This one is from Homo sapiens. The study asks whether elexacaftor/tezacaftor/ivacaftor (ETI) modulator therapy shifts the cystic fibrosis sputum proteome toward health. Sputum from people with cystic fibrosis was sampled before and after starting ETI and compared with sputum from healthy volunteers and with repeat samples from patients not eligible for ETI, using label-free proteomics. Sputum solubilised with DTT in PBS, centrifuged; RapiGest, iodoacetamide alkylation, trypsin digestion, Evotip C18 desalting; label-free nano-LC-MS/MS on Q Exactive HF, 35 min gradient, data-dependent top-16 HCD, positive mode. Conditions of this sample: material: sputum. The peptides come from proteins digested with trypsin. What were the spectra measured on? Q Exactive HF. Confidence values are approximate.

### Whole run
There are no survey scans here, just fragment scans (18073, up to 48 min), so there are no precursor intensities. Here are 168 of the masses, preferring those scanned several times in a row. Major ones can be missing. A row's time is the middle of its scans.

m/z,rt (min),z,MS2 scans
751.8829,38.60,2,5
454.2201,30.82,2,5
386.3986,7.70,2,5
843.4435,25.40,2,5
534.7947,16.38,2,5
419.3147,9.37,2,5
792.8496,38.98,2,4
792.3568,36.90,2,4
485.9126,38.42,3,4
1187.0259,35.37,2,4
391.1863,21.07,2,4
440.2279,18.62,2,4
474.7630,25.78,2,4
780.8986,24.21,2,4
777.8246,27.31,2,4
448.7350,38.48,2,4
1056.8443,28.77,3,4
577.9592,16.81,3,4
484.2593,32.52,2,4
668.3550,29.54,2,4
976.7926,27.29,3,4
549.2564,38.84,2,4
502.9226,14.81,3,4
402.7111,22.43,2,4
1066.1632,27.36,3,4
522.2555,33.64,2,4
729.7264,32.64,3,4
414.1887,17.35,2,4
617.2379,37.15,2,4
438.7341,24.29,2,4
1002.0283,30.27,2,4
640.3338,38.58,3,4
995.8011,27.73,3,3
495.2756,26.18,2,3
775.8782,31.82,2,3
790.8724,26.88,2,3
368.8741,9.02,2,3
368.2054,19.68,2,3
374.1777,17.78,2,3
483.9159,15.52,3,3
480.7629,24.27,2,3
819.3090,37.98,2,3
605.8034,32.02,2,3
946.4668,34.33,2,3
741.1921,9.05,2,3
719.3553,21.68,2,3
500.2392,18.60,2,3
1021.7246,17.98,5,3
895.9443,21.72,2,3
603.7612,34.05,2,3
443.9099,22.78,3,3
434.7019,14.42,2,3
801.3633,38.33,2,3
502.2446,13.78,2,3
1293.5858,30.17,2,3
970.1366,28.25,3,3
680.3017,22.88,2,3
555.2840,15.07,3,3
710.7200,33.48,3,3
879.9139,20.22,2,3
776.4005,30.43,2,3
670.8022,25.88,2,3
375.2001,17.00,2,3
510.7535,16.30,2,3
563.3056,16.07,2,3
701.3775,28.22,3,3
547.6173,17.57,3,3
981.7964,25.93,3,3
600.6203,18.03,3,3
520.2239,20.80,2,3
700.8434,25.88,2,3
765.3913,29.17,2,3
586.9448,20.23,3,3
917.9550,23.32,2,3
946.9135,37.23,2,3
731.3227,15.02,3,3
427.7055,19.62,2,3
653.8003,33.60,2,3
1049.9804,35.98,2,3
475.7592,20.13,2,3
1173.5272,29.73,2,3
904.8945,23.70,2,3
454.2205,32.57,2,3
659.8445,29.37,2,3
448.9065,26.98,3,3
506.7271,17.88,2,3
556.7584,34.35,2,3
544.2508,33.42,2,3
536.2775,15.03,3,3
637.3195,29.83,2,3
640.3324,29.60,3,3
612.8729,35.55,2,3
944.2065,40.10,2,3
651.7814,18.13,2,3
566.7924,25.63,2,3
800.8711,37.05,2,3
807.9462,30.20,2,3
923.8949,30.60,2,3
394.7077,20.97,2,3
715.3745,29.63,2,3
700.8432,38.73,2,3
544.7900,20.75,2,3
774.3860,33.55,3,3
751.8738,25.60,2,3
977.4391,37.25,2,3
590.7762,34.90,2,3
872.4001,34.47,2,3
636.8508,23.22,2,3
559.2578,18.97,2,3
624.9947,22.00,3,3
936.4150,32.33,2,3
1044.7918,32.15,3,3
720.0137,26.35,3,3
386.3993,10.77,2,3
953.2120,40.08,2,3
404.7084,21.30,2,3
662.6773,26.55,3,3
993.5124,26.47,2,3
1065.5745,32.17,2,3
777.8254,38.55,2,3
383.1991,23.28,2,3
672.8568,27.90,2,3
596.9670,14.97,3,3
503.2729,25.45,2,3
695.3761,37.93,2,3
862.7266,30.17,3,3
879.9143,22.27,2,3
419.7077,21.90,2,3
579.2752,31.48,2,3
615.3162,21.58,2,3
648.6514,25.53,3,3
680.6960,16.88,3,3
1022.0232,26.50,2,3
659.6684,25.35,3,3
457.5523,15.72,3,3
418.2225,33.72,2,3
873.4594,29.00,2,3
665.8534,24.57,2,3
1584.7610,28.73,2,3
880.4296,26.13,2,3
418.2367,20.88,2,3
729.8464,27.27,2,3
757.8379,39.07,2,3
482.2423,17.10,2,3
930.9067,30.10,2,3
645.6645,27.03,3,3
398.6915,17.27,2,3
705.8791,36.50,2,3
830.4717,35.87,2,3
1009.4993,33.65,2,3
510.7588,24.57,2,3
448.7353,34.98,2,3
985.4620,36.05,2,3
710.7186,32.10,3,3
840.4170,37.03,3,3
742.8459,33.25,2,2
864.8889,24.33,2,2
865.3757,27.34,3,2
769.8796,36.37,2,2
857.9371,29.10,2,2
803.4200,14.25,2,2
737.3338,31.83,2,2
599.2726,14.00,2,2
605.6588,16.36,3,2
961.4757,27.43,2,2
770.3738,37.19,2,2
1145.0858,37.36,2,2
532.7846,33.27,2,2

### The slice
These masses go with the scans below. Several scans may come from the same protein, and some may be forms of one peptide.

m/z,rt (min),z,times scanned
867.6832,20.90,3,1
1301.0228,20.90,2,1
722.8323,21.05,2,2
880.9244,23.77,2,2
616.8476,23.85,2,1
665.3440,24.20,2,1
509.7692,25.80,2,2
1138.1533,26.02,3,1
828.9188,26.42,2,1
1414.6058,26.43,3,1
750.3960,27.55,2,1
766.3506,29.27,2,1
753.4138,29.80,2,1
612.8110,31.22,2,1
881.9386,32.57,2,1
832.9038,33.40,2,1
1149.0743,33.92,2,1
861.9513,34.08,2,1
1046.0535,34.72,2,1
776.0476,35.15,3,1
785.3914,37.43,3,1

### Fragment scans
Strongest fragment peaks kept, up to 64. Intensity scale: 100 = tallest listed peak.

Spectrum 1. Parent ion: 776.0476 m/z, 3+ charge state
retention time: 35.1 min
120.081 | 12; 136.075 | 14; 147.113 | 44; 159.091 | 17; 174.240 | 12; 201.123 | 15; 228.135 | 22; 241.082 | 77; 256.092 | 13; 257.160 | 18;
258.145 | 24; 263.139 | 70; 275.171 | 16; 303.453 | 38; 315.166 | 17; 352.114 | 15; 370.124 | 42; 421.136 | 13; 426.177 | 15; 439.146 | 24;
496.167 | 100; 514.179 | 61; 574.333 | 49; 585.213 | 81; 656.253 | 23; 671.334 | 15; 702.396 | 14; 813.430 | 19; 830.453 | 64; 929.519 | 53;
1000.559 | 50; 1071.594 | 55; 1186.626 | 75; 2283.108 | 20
What each peak is: 147.11 -> y1, 275.17 -> y2, 574.33 -> y4, 702.40 -> y5, 830.45 -> y6, 929.52 -> y7, 1000.56 -> y8, 1071.59 -> y9, 1186.63 -> y10, 241.08 -> b2, 370.12 -> b3, 514.18 -> b5, 585.21 -> b6, 656.25 -> b7, 257.16 -> y2-H2O, 258.15 -> y2-NH3, 813.43 -> y6-NH3, 352.11 -> b3-H2O, 439.15 -> b4-H2O, 496.17 -> b5-H2O, 201.12 -> internal SL, 228.14 -> internal LN, 315.17 -> internal SLN, 159.09 -> immonium W
Proposed peptide: [-17.0265]-QEESGAAASLNVDAAVQQWLQK
Estimated confidence: high

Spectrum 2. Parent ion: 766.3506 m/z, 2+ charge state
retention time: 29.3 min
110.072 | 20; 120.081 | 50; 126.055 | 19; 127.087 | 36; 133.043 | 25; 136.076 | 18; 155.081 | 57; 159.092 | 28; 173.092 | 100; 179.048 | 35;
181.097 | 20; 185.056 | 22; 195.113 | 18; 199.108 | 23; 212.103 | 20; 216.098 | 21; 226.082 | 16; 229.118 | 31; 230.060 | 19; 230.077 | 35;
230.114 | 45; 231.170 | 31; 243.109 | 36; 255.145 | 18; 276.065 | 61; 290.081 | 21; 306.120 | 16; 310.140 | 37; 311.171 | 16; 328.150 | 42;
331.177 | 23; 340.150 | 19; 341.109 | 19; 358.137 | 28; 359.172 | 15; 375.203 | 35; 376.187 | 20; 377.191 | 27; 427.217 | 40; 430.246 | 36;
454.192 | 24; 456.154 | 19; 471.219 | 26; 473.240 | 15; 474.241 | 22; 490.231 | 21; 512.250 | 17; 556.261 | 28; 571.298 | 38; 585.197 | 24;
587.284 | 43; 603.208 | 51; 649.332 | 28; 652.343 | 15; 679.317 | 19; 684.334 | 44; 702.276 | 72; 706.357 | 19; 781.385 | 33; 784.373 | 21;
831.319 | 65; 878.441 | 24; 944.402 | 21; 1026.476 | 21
What each peak is: 231.17 -> y2, 276.07 -> b2, 603.21 -> b5, 702.28 -> b6, 831.32 -> b7, 944.40 -> b8, 456.15 -> b4-H2O, 585.20 -> b5-H2O, 133.04 -> a1
Proposed peptide: C[+57.0215]DPTEVELDNQIV
Estimated confidence: high

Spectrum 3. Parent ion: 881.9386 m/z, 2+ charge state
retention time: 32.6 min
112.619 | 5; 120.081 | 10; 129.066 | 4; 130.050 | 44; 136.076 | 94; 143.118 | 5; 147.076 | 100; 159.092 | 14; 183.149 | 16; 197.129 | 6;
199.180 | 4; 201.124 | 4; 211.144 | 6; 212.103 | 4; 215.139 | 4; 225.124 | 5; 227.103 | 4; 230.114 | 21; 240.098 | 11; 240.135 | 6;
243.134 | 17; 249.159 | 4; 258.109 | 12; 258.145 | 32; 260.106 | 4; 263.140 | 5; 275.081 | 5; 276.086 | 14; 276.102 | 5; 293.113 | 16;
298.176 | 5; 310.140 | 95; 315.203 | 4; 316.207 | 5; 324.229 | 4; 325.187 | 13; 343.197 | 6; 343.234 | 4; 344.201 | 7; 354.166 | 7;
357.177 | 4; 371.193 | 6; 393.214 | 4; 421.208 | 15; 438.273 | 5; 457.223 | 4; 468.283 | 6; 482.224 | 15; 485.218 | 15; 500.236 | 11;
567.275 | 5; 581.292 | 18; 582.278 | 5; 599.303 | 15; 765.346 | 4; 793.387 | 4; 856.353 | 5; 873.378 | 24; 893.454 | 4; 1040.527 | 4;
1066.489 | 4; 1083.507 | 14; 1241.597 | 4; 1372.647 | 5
What each peak is: 147.08 -> y1, 310.14 -> y2, 567.28 -> y5, 243.13 -> b2, 500.24 -> b4, 599.30 -> b5, 873.38 -> b7, 1083.51 -> b9, 129.07 -> y1-H2O, 130.05 -> y1-NH3, 293.11 -> y2-NH3, 225.12 -> b2-H2O, 354.17 -> b3-H2O, 482.22 -> b4-H2O, 581.29 -> b5-H2O, 582.28 -> b5-NH3, 856.35 -> b7-NH3, 1066.49 -> b9-NH3, 215.14 -> a2, 183.15 -> internal PI-CO, 201.12 -> internal IS, 211.14 -> internal PI, 212.10 -> internal NP, 230.11 -> internal EQ-CO, 240.10 -> internal EQ-H2O, 240.14 -> internal ISG-H2O, 258.11 -> internal EQ, 258.15 -> internal ISG, 260.11 -> internal VC[+57.0215], 275.08 -> internal C[+57.0215]N, 324.23 -> internal PII, 325.19 -> internal NPI, 357.18 -> internal EQV, 371.19 -> internal LEQ, 421.21 -> internal SGLY, 438.27 -> internal NPII, 468.28 -> internal PIISG, 485.22 -> internal C[+57.0215]NPI, 136.08 -> immonium Y
Proposed peptide: ELEQVC[+57.0215]NPIISGLYQ
Estimated confidence: high

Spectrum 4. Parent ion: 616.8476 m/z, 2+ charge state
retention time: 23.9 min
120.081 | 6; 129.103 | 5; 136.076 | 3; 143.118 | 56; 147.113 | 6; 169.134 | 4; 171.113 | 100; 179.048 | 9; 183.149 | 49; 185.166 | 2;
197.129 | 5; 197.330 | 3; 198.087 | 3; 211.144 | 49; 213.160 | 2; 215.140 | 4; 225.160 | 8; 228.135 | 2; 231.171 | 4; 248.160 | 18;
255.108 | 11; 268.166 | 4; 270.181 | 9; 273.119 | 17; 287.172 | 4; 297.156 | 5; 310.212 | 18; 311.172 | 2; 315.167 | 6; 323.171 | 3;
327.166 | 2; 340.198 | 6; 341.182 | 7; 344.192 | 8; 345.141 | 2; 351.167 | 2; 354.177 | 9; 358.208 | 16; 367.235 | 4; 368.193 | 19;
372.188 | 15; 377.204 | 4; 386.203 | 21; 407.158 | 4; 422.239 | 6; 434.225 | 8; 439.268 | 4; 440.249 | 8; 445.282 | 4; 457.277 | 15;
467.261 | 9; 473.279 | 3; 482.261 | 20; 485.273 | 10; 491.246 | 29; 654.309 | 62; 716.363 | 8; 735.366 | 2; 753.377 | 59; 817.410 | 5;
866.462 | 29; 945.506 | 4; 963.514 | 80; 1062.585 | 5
What each peak is: 147.11 -> y1, 248.16 -> y2, 377.20 -> y3, 434.23 -> y4, 491.25 -> y5, 654.31 -> y6, 753.38 -> y7, 866.46 -> y8, 963.51 -> y9, 482.26 -> y9²⁺, 1062.59 -> y10, 171.11 -> b2, 270.18 -> b3, 367.24 -> b4, 129.10 -> y1-H2O, 735.37 -> y7-H2O, 945.51 -> y9-H2O, 143.12 -> a2, 169.13 -> internal VP-CO, 183.15 -> internal PL-CO, 185.17 -> internal LV-CO, 197.13 -> internal VP, 211.14 -> internal PL, 213.16 -> internal LV, 310.21 -> internal VPL, 345.14 -> internal GGET, 407.16 -> internal YGGE, 473.28 -> internal PLVY, 136.08 -> immonium Y
Proposed peptide: AVVPLVYGGETK
Estimated confidence: high

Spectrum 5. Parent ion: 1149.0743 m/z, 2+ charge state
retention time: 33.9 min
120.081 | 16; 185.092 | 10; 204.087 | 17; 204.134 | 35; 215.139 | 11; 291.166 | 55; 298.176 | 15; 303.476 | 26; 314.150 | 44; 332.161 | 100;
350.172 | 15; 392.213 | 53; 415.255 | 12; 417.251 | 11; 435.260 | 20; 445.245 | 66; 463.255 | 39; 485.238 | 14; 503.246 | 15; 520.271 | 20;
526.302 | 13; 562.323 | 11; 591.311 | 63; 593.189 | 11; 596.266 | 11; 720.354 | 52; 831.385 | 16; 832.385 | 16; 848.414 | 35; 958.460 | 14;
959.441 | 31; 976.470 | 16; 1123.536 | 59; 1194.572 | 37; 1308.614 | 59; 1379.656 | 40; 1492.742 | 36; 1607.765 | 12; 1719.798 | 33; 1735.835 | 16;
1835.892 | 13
What each peak is: 204.13 -> y2, 291.17 -> y3, 392.21 -> y4, 520.27 -> y5, 591.31 -> y6, 720.35 -> y7, 848.41 -> y8, 976.47 -> y9, 1123.54 -> y10, 1194.57 -> y11, 1308.61 -> y12, 1379.66 -> y13, 1492.74 -> y14, 1607.77 -> y15, 1735.84 -> y16, 350.17 -> b3, 463.26 -> b4, 562.32 -> b5, 503.25 -> y5-NH3, 831.39 -> y8-NH3, 958.46 -> y9-H2O, 959.44 -> y9-NH3, 332.16 -> b3-H2O, 445.25 -> b4-H2O, 435.26 -> a4, 215.14 -> internal TL, 415.26 -> internal TTLV, 120.08 -> immonium F, 832.39 -> y8-NH3+i
Proposed peptide: FTTLVQDLANAFQQEAQTSGK
Estimated confidence: high

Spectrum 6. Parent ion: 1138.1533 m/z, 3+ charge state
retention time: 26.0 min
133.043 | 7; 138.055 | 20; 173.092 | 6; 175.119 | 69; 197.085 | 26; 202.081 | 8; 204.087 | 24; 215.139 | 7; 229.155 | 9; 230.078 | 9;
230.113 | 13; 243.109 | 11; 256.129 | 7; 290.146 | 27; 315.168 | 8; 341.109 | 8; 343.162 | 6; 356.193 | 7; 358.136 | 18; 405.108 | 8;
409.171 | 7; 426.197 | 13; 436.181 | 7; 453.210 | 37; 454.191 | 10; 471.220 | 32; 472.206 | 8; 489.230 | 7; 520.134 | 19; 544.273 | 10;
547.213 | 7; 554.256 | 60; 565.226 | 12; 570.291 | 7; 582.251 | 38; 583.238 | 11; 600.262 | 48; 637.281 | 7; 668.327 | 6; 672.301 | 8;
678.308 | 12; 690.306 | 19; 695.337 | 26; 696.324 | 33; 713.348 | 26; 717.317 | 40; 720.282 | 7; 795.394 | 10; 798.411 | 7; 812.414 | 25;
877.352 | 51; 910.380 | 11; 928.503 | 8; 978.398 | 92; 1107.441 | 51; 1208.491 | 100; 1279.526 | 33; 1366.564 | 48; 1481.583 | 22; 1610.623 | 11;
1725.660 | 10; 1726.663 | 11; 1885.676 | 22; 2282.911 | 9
What each peak is: 175.12 -> y1, 290.15 -> y2, 453.21 -> y3, 554.26 -> y4, 717.32 -> y5, 877.35 -> y6, 978.40 -> y7, 1107.44 -> y8, 1208.49 -> y9, 1279.53 -> y10, 1366.56 -> y11, 1481.58 -> y12, 1610.62 -> y13, 1725.66 -> y14, 1885.68 -> y15, 472.21 -> b4, 600.26 -> b5, 713.35 -> b6, 812.41 -> b7, 436.18 -> y3-NH3, 454.19 -> b4-H2O, 582.25 -> b5-H2O, 583.24 -> b5-NH3, 695.34 -> b6-H2O, 696.32 -> b6-NH3, 795.39 -> b7-NH3, 215.14 -> a2, 173.09 -> internal TA, 202.08 -> internal SN, 230.08 -> internal DN, 230.11 -> internal TQ, 243.11 -> internal NQ, 315.17 -> internal SNI, 343.16 -> internal LDN, 356.19 -> internal NQI, 358.14 -> internal DNQ, 405.11 -> internal C[+57.0215]DE, 471.22 -> internal LDNQ, 520.13 -> internal C[+57.0215]DED, 133.04 -> immonium C(cam), 1726.66 -> y14+i
Proposed peptide: ELDNQIVTATQSNIC[+57.0215]DEDSATETC[+57.0215]YTYDR
Estimated confidence: high

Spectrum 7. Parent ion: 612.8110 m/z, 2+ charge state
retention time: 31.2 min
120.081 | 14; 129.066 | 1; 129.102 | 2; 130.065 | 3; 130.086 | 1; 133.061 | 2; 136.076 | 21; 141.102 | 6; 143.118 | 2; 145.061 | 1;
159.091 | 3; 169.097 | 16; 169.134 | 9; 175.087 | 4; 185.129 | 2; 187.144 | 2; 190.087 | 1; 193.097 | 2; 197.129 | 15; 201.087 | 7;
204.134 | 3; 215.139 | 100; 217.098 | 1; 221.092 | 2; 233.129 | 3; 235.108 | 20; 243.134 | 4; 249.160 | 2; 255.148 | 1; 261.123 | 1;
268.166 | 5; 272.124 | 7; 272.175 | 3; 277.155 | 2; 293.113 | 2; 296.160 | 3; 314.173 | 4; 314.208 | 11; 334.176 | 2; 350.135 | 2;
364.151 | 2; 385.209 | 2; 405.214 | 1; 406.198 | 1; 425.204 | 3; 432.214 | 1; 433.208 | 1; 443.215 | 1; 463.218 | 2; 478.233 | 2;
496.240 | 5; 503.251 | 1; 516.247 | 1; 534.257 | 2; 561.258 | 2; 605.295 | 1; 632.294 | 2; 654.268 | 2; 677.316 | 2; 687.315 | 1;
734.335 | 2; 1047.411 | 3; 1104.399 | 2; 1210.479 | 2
What each peak is: 215.14 -> y2, 243.13 -> b2, 314.17 -> b3, 443.22 -> b4, 677.32 -> b6, 197.13 -> y2-H2O, 296.16 -> b3-H2O, 425.20 -> b4-H2O, 496.24 -> b5-H2O, 185.13 -> internal IA, 193.10 -> internal GY-CO, 201.09 -> internal AE, 221.09 -> internal GY, 233.13 -> internal YP-CO, 235.11 -> internal AY, 249.16 -> internal YL-CO, 261.12 -> internal YP, 272.12 -> internal AEA, 277.16 -> internal YL, 334.18 -> internal YLG, 364.15 -> internal EAY, 385.21 -> internal IAEA, 405.21 -> internal AYLG, 136.08 -> immonium Y
Proposed peptide: EIAEAYLGYPV
Estimated confidence: high

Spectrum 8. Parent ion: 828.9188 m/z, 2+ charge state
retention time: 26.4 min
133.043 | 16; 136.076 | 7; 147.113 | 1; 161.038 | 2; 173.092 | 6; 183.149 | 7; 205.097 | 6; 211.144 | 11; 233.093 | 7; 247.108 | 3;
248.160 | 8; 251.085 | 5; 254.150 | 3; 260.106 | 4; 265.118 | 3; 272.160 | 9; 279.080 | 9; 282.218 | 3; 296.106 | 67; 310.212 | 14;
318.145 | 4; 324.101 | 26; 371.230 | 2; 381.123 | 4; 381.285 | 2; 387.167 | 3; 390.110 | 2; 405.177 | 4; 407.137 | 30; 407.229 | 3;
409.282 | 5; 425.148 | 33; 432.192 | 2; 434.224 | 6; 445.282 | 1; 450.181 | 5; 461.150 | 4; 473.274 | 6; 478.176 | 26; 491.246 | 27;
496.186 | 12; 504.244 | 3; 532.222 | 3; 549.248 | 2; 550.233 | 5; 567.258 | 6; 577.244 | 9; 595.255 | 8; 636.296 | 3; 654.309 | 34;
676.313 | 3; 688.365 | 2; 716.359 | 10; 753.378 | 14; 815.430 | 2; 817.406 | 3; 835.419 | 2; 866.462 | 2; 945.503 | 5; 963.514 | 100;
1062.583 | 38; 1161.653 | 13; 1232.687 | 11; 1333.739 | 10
Compared with scan 4, this peptide measures about 424.14 Da heavier. Recurring here: scan 4's y2, y4, y5, y6, y7, y8, y9 and y10. Moved by the same mass: scan 4's b2 to 595.26 (b5 here).
What each peak is: 147.11 -> y1, 248.16 -> y2, 434.22 -> y4, 491.25 -> y5, 654.31 -> y6, 753.38 -> y7, 866.46 -> y8, 963.51 -> y9, 1062.58 -> y10, 1161.65 -> y11, 1232.69 -> y12, 1333.74 -> y13, 324.10 -> b2, 425.15 -> b3, 496.19 -> b4, 595.26 -> b5, 636.30 -> y6-H2O, 945.50 -> y9-H2O, 407.14 -> b3-H2O, 478.18 -> b4-H2O, 577.24 -> b5-H2O, 676.31 -> b6-H2O, 133.04 -> a1, 296.11 -> a2, 567.26 -> a5, 173.09 -> internal TA, 183.15 -> internal PL-CO, 211.14 -> internal PL, 247.11 -> internal YT-H2O, 254.15 -> internal TAV-H2O, 265.12 -> internal YT, 272.16 -> internal TAV, 310.21 -> internal VPL, 371.23 -> internal TAVV, 409.28 -> internal VVPL, 473.27 -> internal PLVY, 136.08 -> immonium Y
Proposed peptide: C[+57.0215]YTAVVPLVYGGETK
Estimated confidence: high

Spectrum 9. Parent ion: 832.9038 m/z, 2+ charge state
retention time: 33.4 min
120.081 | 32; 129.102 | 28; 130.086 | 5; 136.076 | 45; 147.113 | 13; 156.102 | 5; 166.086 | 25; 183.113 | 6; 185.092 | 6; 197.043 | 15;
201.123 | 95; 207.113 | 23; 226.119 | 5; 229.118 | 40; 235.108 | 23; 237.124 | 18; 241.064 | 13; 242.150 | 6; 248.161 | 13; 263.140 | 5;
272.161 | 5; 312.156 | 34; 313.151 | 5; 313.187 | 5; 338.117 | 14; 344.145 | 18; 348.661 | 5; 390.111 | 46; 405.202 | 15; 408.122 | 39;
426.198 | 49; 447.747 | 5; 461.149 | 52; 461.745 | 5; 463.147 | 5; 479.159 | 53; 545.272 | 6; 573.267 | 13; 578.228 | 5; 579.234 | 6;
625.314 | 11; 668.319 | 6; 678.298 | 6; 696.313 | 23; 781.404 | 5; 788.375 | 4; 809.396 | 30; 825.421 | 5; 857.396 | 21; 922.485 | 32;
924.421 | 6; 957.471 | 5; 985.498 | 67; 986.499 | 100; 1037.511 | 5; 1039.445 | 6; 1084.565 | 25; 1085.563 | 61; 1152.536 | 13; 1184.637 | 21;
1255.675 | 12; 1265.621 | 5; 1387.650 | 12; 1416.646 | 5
What each peak is: 166.09 -> y1, 237.12 -> y2, 229.12 -> b2, 344.15 -> b3, 1039.45 -> b9, 1152.54 -> b10, 1265.62 -> b11, 201.12 -> a2, 696.31 -> internal PSLC[+57.0215]TH, 120.08 -> immonium F, 136.08 -> immonium Y
Proposed peptide: DLDPSLC[+57.0215]THLIYAF
Estimated confidence: medium

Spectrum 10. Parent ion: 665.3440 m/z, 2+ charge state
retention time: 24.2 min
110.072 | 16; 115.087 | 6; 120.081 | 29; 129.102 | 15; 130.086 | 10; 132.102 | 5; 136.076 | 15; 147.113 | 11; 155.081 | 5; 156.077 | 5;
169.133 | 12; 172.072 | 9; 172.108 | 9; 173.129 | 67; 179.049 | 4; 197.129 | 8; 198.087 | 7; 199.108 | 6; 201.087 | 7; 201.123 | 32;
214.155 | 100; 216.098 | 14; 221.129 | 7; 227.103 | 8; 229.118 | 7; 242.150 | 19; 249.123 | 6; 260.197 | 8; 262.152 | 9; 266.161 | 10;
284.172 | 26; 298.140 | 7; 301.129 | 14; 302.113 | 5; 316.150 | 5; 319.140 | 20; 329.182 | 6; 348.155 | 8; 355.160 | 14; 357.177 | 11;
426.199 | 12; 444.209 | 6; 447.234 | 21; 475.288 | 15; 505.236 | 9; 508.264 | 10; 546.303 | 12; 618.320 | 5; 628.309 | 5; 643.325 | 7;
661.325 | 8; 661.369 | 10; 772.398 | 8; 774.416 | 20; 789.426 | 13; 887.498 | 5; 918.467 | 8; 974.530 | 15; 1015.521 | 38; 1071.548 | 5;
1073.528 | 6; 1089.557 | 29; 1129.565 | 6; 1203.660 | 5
What each peak is: 147.11 -> y1, 260.20 -> y2, 475.29 -> y4, 661.37 -> y5, 789.43 -> y6, 918.47 -> y7, 1015.52 -> y8, 508.26 -> y8²⁺, 1129.57 -> y9, 201.12 -> b2, 129.10 -> y1-H2O, 130.09 -> y1-NH3, 772.40 -> y6-NH3, 298.14 -> b3-NH3, 173.13 -> a2, 329.18 -> internal SQL, 355.16 -> internal PEQ
Proposed peptide: SLNPEQWSQLK
Estimated confidence: high

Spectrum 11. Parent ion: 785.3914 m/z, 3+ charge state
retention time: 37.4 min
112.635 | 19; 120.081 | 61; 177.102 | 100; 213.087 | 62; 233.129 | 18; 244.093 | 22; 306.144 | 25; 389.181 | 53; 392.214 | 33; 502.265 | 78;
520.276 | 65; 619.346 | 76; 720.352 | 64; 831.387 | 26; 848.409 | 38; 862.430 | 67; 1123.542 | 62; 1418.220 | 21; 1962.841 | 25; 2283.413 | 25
What each peak is: 392.21 -> y4, 720.35 -> y7, 848.41 -> y8, 1123.54 -> y10, 306.14 -> b2, 520.28 -> b4, 619.35 -> b5, 862.43 -> b7, 831.39 -> y8-NH3, 389.18 -> b3-H2O, 502.27 -> b4-H2O, 177.10 -> a1, 244.09 -> internal QD, 120.08 -> immonium F
Proposed peptide: [+57.0215]-FTTLVQDLANAFQQEAQTSGK
Estimated confidence: very low

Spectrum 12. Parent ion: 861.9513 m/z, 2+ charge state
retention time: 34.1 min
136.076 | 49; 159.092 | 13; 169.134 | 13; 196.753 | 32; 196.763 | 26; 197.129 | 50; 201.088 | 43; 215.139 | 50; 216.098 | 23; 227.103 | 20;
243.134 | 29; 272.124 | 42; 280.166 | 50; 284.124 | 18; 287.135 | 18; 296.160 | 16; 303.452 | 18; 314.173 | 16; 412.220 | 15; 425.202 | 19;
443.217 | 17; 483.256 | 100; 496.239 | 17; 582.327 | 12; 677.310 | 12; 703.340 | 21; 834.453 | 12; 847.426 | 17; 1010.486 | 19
Against scan 7, the neutral mass is about 498.28 Da heavier. The peaks in common include scan 7's b2, b3, b4 and b6.
What each peak is: 243.13 -> b2, 314.17 -> b3, 443.22 -> b4, 677.31 -> b6, 847.43 -> b8, 1010.49 -> b9, 296.16 -> b3-H2O, 425.20 -> b4-H2O, 496.24 -> b5-H2O, 215.14 -> a2, 272.12 -> internal AEA, 287.14 -> internal TNA, 412.22 -> internal PVTN, 483.26 -> internal PVTNA, 582.33 -> internal PVTNAV, 136.08 -> immonium Y
Proposed peptide: EIAEAYLGYPVTNAVI
Estimated confidence: fairly high

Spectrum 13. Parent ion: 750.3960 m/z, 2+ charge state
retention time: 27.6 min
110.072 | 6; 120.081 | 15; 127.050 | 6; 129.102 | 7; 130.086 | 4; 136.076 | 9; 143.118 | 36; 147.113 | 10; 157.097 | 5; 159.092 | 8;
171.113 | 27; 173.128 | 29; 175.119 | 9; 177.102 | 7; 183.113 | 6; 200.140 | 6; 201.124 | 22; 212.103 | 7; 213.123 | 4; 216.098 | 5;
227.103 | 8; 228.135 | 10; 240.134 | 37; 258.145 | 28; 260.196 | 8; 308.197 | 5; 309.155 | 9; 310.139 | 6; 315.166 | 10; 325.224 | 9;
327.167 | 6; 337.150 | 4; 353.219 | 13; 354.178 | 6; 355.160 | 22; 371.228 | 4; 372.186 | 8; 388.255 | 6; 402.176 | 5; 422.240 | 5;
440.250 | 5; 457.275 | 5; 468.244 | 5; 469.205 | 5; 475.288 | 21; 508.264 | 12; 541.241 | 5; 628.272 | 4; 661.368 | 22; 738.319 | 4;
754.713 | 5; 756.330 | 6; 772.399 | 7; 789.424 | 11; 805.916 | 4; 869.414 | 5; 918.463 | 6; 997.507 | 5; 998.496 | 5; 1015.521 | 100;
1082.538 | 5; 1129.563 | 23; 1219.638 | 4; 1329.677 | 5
Compared with scan 10, this peptide measures about 170.10 Da heavier. Shared peaks include scan 10's y2, y4, y5, y6, y7, y8, y8²⁺ and y9. Shifted by that mass: scan 10's b2 to 371.23 (b4 here).
What each peak is: 147.11 -> y1, 260.20 -> y2, 388.26 -> y3, 475.29 -> y4, 661.37 -> y5, 789.42 -> y6, 918.46 -> y7, 1015.52 -> y8, 508.26 -> y8²⁺, 1129.56 -> y9, 1329.68 -> y11, 171.11 -> b2, 258.15 -> b3, 371.23 -> b4, 129.10 -> y1-H2O, 130.09 -> y1-NH3, 457.28 -> y4-H2O, 772.40 -> y6-NH3, 997.51 -> y8-H2O, 998.50 -> y8-NH3, 240.13 -> b3-H2O, 353.22 -> b4-H2O, 468.24 -> b5-NH3, 143.12 -> a2, 173.13 -> internal IS-CO, 183.11 -> internal IS-H2O, 200.14 -> internal LN-CO, 201.12 -> internal IS, 212.10 -> internal NP, 216.10 -> internal SQ, 227.10 -> internal PE, 228.14 -> internal LN, 315.17 -> internal SLN, 337.15 -> internal PEQ-H2O, 355.16 -> internal PEQ, 402.18 -> internal QWS, 469.21 -> internal NPEQ, 541.24 -> internal PEQW, 628.27 -> internal PEQWS, 756.33 -> internal PEQWSQ, 159.09 -> immonium W
Proposed peptide: GISLNPEQWSQLK
Estimated confidence: high

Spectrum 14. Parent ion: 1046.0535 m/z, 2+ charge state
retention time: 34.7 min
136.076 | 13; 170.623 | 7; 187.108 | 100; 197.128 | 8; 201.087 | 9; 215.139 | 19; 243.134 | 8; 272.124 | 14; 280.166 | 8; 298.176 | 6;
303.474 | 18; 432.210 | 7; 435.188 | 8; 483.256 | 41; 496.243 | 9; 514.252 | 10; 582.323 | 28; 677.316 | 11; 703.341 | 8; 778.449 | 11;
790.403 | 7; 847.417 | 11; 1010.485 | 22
Compared with scan 12, this peptide measures about 368.20 Da heavier. The peaks in common include scan 12's b2, b6, b8 and b9.
What each peak is: 187.11 -> y2, 243.13 -> b2, 514.25 -> b5, 677.32 -> b6, 790.40 -> b7, 847.42 -> b8, 1010.49 -> b9, 496.24 -> b5-H2O, 215.14 -> a2, 197.13 -> internal PV, 201.09 -> internal AE, 272.12 -> internal AEA, 280.17 -> internal PVT-H2O, 298.18 -> internal PVT, 435.19 -> internal AEAY, 483.26 -> internal PVTNA, 582.32 -> internal PVTNAV, 136.08 -> immonium Y
Proposed peptide: EIAEAYLGYPVTNAVITVPA
Estimated confidence: fairly high

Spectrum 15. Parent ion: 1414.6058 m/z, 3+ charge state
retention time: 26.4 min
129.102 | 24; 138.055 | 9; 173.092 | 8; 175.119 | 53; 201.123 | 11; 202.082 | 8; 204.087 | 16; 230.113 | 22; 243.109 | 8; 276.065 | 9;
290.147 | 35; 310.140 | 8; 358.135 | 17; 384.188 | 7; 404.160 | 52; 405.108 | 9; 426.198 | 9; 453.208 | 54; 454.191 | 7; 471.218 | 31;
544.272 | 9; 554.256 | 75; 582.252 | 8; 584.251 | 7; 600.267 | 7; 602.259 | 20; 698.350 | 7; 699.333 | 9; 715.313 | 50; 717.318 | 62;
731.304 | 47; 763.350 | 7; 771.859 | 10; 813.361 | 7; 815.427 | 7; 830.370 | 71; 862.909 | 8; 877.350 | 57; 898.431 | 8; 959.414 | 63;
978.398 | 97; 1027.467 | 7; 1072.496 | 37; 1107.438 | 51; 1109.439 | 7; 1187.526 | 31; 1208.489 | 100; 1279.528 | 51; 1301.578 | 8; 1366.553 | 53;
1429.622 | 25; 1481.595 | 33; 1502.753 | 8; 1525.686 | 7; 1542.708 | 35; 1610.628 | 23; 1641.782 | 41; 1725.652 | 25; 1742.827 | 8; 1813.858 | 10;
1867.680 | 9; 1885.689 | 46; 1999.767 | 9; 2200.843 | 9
Relative to scan 6, this peptide measures about 829.36 Da heavier. Recurring here: scan 6's y8, y9, y10, y11, y12, y13, y14 and y15. Moved by the same mass: scan 6's b4 to 1301.58 (b11 here), b5 to 1429.62 (b12 here), b6 to 1542.71 (b13 here), b7 to 1641.78 (b14 here).
What each peak is: 175.12 -> y1, 290.15 -> y2, 453.21 -> y3, 554.26 -> y4, 717.32 -> y5, 877.35 -> y6, 978.40 -> y7, 1107.44 -> y8, 1208.49 -> y9, 1279.53 -> y10, 1366.55 -> y11, 1481.60 -> y12, 1610.63 -> y13, 1725.65 -> y14, 1885.69 -> y15, 404.16 -> b3, 602.26 -> b5, 731.30 -> b6, 830.37 -> b7, 959.41 -> b8, 1072.50 -> b9, 1187.53 -> b10, 1301.58 -> b11, 1429.62 -> b12, 715.31 -> b12²⁺, 1542.71 -> b13, 771.86 -> b13²⁺, 1641.78 -> b14, 1742.83 -> b15, 1813.86 -> b16, 1867.68 -> y15-H2O, 584.25 -> b5-H2O, 1525.69 -> b13-NH3, 763.35 -> b13-NH3²⁺, 862.91 -> b15-H2O²⁺, 898.43 -> b16-H2O²⁺, 173.09 -> internal TA, 201.12 -> internal VT, 202.08 -> internal SN, 230.11 -> internal TQ, 243.11 -> internal NQ, 276.07 -> internal C[+57.0215]D, 358.14 -> internal DNQ, 405.11 -> internal C[+57.0215]DE, 471.22 -> internal LDNQ
Proposed peptide: KC[+57.0215]DPTEVELDNQIVTATQSNIC[+57.0215]DEDSATETC[+57.0215]YTYDR
Estimated confidence: high

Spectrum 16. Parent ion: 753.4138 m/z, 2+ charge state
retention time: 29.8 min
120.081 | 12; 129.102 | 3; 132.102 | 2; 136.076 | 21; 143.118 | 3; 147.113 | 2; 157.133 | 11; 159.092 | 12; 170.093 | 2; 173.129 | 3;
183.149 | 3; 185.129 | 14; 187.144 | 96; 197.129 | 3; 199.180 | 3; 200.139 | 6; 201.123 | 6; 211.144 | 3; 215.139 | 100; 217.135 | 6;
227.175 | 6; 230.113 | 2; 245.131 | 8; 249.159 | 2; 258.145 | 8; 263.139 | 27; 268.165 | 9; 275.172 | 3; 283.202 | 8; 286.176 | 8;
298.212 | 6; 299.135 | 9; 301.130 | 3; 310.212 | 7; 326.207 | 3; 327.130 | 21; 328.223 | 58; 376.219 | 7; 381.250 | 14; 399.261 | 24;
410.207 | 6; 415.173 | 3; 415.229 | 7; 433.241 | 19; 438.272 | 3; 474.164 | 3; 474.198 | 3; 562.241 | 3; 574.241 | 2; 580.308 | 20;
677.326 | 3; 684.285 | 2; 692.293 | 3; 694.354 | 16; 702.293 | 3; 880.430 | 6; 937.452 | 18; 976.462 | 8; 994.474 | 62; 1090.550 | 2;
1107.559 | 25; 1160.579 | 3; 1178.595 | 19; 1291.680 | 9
What each peak is: 147.11 -> y1, 275.17 -> y2, 376.22 -> y3, 433.24 -> y4, 580.31 -> y5, 694.35 -> y6, 880.43 -> y7, 937.45 -> y8, 994.47 -> y9, 1107.56 -> y10, 1178.60 -> y11, 1291.68 -> y12, 215.14 -> b2, 328.22 -> b3, 399.26 -> b4, 129.10 -> y1-H2O, 258.15 -> y2-NH3, 415.23 -> y4-H2O, 677.33 -> y6-NH3, 976.46 -> y9-H2O, 1160.58 -> y11-H2O, 197.13 -> b2-H2O, 310.21 -> b3-H2O, 381.25 -> b4-H2O, 187.14 -> a2, 157.13 -> internal LA-CO, 185.13 -> internal LA, 199.18 -> internal LL-CO, 227.18 -> internal LL, 230.11 -> internal TQ, 298.21 -> internal LLA, 301.13 -> internal WN, 415.17 -> internal GGWN, 120.08 -> immonium F, 159.09 -> immonium W
Proposed peptide: TLLAIGGWNFGTQK
Estimated confidence: fairly high

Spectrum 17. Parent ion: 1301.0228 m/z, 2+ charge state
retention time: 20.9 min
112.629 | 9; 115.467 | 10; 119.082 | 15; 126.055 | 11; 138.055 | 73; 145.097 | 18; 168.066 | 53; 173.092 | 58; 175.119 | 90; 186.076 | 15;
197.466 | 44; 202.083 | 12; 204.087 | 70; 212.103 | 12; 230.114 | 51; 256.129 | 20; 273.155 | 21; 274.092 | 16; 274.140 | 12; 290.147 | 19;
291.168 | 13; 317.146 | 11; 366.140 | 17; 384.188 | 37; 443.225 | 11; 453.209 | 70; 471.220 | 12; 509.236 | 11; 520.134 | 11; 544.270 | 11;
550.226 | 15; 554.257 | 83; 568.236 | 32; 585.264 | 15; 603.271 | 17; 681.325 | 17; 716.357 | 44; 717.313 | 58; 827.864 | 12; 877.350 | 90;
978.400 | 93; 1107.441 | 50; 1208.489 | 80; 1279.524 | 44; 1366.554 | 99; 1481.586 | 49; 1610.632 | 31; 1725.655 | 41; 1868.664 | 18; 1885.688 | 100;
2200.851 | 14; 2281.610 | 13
Against scan 6, this peptide measures about 811.41 Da lighter. Shared peaks include that scan's y8, y9, y10, y11, y12, y13, y14 and y15.
What each peak is: 175.12 -> y1, 290.15 -> y2, 453.21 -> y3, 554.26 -> y4, 877.35 -> y6, 978.40 -> y7, 1107.44 -> y8, 1208.49 -> y9, 1279.52 -> y10, 1366.55 -> y11, 1481.59 -> y12, 1610.63 -> y13, 1725.66 -> y14, 1885.69 -> y15, 173.09 -> b2, 274.14 -> b3, 603.27 -> b6, 716.36 -> b7, 1868.66 -> y15-NH3, 256.13 -> b3-H2O, 384.19 -> b4-H2O, 471.22 -> b5-H2O, 585.26 -> b6-H2O, 145.10 -> a2, 202.08 -> internal SN, 212.10 -> internal TQ-H2O, 230.11 -> internal TQ, 317.15 -> internal TQS, 443.23 -> internal QSNI, 520.13 -> internal C[+57.0215]DED
Proposed peptide: TATQSNIC[+57.0215]DEDSATETC[+57.0215]YTYDR
Estimated confidence: high

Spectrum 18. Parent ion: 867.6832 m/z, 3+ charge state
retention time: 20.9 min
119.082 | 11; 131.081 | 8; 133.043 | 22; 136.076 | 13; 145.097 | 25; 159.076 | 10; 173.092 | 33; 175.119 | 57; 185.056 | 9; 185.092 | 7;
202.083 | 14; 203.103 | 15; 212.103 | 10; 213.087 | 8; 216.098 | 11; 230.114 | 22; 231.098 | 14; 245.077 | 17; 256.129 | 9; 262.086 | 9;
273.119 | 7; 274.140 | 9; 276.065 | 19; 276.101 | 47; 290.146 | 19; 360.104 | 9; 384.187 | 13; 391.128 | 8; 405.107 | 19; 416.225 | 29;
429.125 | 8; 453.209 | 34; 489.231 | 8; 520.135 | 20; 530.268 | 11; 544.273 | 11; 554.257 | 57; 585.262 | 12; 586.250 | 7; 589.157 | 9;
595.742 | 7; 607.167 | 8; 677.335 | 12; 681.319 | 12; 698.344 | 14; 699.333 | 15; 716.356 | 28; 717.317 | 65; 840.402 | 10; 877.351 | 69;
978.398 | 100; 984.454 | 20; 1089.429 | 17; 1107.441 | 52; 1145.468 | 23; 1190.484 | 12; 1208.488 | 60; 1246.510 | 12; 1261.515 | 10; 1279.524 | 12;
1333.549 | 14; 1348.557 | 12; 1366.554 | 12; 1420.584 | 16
Same neutral mass as scan 17, in a different charge state and at about the same time. The peaks in common include that scan's y3, y4, y6, y7, y8, y9, y10 and y11.
What each peak is: 175.12 -> y1, 290.15 -> y2, 453.21 -> y3, 554.26 -> y4, 717.32 -> y5, 877.35 -> y6, 978.40 -> y7, 1107.44 -> y8, 1208.49 -> y9, 1279.52 -> y10, 1366.55 -> y11, 173.09 -> b2, 274.14 -> b3, 489.23 -> b5, 716.36 -> b7, 273.12 -> y2-NH3, 1089.43 -> y8-H2O, 1190.48 -> y9-H2O, 595.74 -> y9-H2O²⁺, 1261.52 -> y10-H2O, 1348.56 -> y11-H2O, 256.13 -> b3-H2O, 384.19 -> b4-H2O, 585.26 -> b6-H2O, 586.25 -> b6-NH3, 698.34 -> b7-H2O, 699.33 -> b7-NH3, 145.10 -> a2, 131.08 -> internal SA-CO, 159.08 -> internal SA, 202.08 -> internal SN, 203.10 -> internal TE-CO, 212.10 -> internal TQ-H2O, 213.09 -> internal TE-H2O, 216.10 -> internal QS, 230.11 -> internal TQ, 231.10 -> internal TE, 245.08 -> internal DE, 262.09 -> internal TC[+57.0215], 276.07 -> internal C[+57.0215]D, 360.10 -> internal DED, 391.13 -> internal ETC[+57.0215], 405.11 -> internal C[+57.0215]DE, 520.14 -> internal C[+57.0215]DED, 133.04 -> immonium C(cam), 136.08 -> immonium Y
Proposed peptide: TATQSNIC[+57.0215]DEDSATETC[+57.0215]YTYDR
Estimated confidence: high

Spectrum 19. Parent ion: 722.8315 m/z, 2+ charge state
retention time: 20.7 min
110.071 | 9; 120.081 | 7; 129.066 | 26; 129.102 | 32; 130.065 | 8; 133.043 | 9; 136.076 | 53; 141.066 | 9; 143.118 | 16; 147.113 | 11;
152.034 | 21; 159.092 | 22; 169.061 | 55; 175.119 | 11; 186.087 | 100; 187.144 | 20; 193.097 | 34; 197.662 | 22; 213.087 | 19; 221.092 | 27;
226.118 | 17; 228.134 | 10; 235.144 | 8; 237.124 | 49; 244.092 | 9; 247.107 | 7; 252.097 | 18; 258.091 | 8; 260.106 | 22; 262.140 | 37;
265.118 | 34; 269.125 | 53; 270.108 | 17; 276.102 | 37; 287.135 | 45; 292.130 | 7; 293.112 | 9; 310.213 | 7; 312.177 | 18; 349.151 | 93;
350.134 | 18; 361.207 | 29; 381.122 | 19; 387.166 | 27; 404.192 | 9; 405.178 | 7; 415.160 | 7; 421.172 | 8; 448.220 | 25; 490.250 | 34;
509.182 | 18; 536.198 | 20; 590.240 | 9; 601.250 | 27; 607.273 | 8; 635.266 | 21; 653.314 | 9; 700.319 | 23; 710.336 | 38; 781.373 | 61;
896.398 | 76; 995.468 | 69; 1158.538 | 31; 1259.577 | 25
What each peak is: 147.11 -> y1, 262.14 -> y2, 361.21 -> y3, 490.25 -> y4, 653.31 -> y5, 710.34 -> y6, 781.37 -> y7, 896.40 -> y8, 995.47 -> y9, 1158.54 -> y10, 1259.58 -> y11, 186.09 -> b2, 287.14 -> b3, 129.10 -> y1-H2O, 169.06 -> b2-NH3, 269.13 -> b3-H2O, 270.11 -> b3-NH3, 129.07 -> internal AG, 193.10 -> internal GY-CO, 221.09 -> internal GY, 237.12 -> internal TY-CO, 244.09 -> internal DAG, 247.11 -> internal TY-H2O, 265.12 -> internal TY, 292.13 -> internal AGY, 293.11 -> internal YE, 350.13 -> internal GYE, 421.17 -> internal AGYE, 136.08 -> immonium Y
Proposed peptide: GQTYVDAGYEVDK
Estimated confidence: high

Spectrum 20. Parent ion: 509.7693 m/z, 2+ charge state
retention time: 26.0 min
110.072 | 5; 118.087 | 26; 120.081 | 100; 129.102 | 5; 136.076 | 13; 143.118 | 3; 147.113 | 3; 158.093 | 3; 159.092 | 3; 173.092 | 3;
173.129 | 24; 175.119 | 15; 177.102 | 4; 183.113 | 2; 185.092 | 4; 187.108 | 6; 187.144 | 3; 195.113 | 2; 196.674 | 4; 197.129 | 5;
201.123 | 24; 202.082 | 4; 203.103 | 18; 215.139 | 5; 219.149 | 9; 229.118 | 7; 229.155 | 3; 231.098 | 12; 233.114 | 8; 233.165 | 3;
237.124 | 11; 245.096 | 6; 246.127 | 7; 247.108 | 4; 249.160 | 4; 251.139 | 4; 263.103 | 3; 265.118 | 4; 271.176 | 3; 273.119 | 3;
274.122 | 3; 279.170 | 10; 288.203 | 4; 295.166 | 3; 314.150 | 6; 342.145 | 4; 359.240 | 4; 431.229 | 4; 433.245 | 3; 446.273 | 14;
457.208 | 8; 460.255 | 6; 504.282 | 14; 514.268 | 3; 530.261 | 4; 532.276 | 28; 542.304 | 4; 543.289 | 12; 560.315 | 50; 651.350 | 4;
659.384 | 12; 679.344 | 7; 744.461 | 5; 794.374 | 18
What each peak is: 175.12 -> y1, 288.20 -> y2, 359.24 -> y3, 446.27 -> y4, 560.32 -> y5, 659.38 -> y6, 158.09 -> y1-NH3, 271.18 -> y2-NH3, 542.30 -> y5-H2O, 543.29 -> y5-NH3, 342.15 -> b3-H2O, 185.09 -> a2, 273.12 -> internal NSA, 120.08 -> immonium F
Proposed peptide: [-17.0265]-QTFVNSAIR
Estimated confidence: high

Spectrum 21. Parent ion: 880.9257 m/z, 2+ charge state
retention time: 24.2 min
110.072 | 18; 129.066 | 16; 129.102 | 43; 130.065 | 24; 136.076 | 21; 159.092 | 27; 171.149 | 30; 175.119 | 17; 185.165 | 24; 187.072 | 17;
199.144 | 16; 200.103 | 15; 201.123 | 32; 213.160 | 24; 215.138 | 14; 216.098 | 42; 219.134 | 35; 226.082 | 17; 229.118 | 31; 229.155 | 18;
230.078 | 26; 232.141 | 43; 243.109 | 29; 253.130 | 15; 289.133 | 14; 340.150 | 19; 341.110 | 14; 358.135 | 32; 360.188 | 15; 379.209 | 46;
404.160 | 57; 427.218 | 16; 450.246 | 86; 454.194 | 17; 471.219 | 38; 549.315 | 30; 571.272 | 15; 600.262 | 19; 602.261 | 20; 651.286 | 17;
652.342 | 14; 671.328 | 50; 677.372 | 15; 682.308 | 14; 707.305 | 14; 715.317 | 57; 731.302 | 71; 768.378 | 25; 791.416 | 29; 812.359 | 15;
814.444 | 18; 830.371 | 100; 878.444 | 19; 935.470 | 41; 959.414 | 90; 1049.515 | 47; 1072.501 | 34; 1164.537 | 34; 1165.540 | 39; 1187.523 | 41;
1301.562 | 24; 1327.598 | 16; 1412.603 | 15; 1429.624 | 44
Relative to scan 15, this peptide measures about 2480.96 Da lighter. Shared peaks include scan 15's b6, b7, b8, b9, b10, b11, b12 and b12²⁺.
What each peak is: 219.13 -> y2, 289.13 -> b2, 404.16 -> b3, 602.26 -> b5, 731.30 -> b6, 830.37 -> b7, 959.41 -> b8, 1072.50 -> b9, 1187.52 -> b10, 1301.56 -> b11, 651.29 -> b11²⁺, 1429.62 -> b12, 715.32 -> b12²⁺, 201.12 -> y2-H2O, 812.36 -> b7-H2O, 1412.60 -> b12-NH3, 358.14 -> internal DNQ, 427.22 -> internal PTEV, 471.22 -> internal LDNQ
Proposed peptide: KC[+57.0215]DPTEVELDNQIVT
Estimated confidence: high

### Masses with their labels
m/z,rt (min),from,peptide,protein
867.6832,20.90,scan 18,TATQSNIC[+57.0215]DEDSATETC[+57.0215]YTYDR,JCHAIN
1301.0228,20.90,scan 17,TATQSNIC[+57.0215]DEDSATETC[+57.0215]YTYDR,JCHAIN
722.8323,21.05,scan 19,GQTYVDAGYEVDK,CHIT1
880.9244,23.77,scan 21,KC[+57.0215]DPTEVELDNQIVT,JCHAIN
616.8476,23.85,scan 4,AVVPLVYGGETK,JCHAIN
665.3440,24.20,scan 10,SLNPEQWSQLK,SUB1
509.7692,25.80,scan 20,[-17.0265]-QTFVNSAIR,CHIT1
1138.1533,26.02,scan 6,ELDNQIVTATQSNIC[+57.0215]DEDSATETC[+57.0215]YTYDR,JCHAIN
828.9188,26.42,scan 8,C[+57.0215]YTAVVPLVYGGETK,JCHAIN
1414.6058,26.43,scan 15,KC[+57.0215]DPTEVELDNQIVTATQSNIC[+57.0215]DEDSATETC[+57.0215]YTYDR,JCHAIN
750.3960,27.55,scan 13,GISLNPEQWSQLK,SUB1
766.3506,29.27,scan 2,C[+57.0215]DPTEVELDNQIV,JCHAIN
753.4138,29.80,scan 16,TLLAIGGWNFGTQK,CHIT1
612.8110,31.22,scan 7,EIAEAYLGYPV,HSPA1A
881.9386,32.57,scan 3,ELEQVC[+57.0215]NPIISGLYQ,HSPA1A
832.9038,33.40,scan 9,DLDPSLC[+57.0215]THLIYAF (uncertain),"CHIT1, if the peptide is right"
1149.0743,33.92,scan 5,FTTLVQDLANAFQQEAQTSGK,CHIT1
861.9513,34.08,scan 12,EIAEAYLGYPVTNAVI,HSPA1A
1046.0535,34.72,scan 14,EIAEAYLGYPVTNAVITVPA,HSPA1A
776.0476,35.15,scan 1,[-17.0265]-QEESGAAASLNVDAAVQQWLQK,CHIT1
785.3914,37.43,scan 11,[+57.0215]-FTTLVQDLANAFQQEAQTSGK (only a guess),"CHIT1, if the peptide is right"

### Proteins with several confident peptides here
- Scans 1, 5, 16, 19 and 20: 5 peptides of Chitotriosidase-1 (CHIT1, Q13231). These scans cover residues 92-105, 117-125, 155-175, 187-199 and 232-253 of its 466 residues. Scans 9 and 11 may belong here too.
- Scans 2, 4, 6, 8, 15, 17, 18 and 21: 7 peptides of Immunoglobulin J chain (JCHAIN, P01591). These scans cover residues 93-128 and 131-145 of its 159 residues.
- Scans 3, 7, 12 and 14: 4 peptides of Heat shock 70 kDa protein 1A (HSPA1A, P0DMV8). These scans cover residues 129-148 and 598-612 of its 641 residues.
- Scans 10 and 13: 2 peptides of Activated RNA polymerase II transcriptional coactivator p15 (SUB1, P53999). These scans cover residues 102-114 of its 127 residues.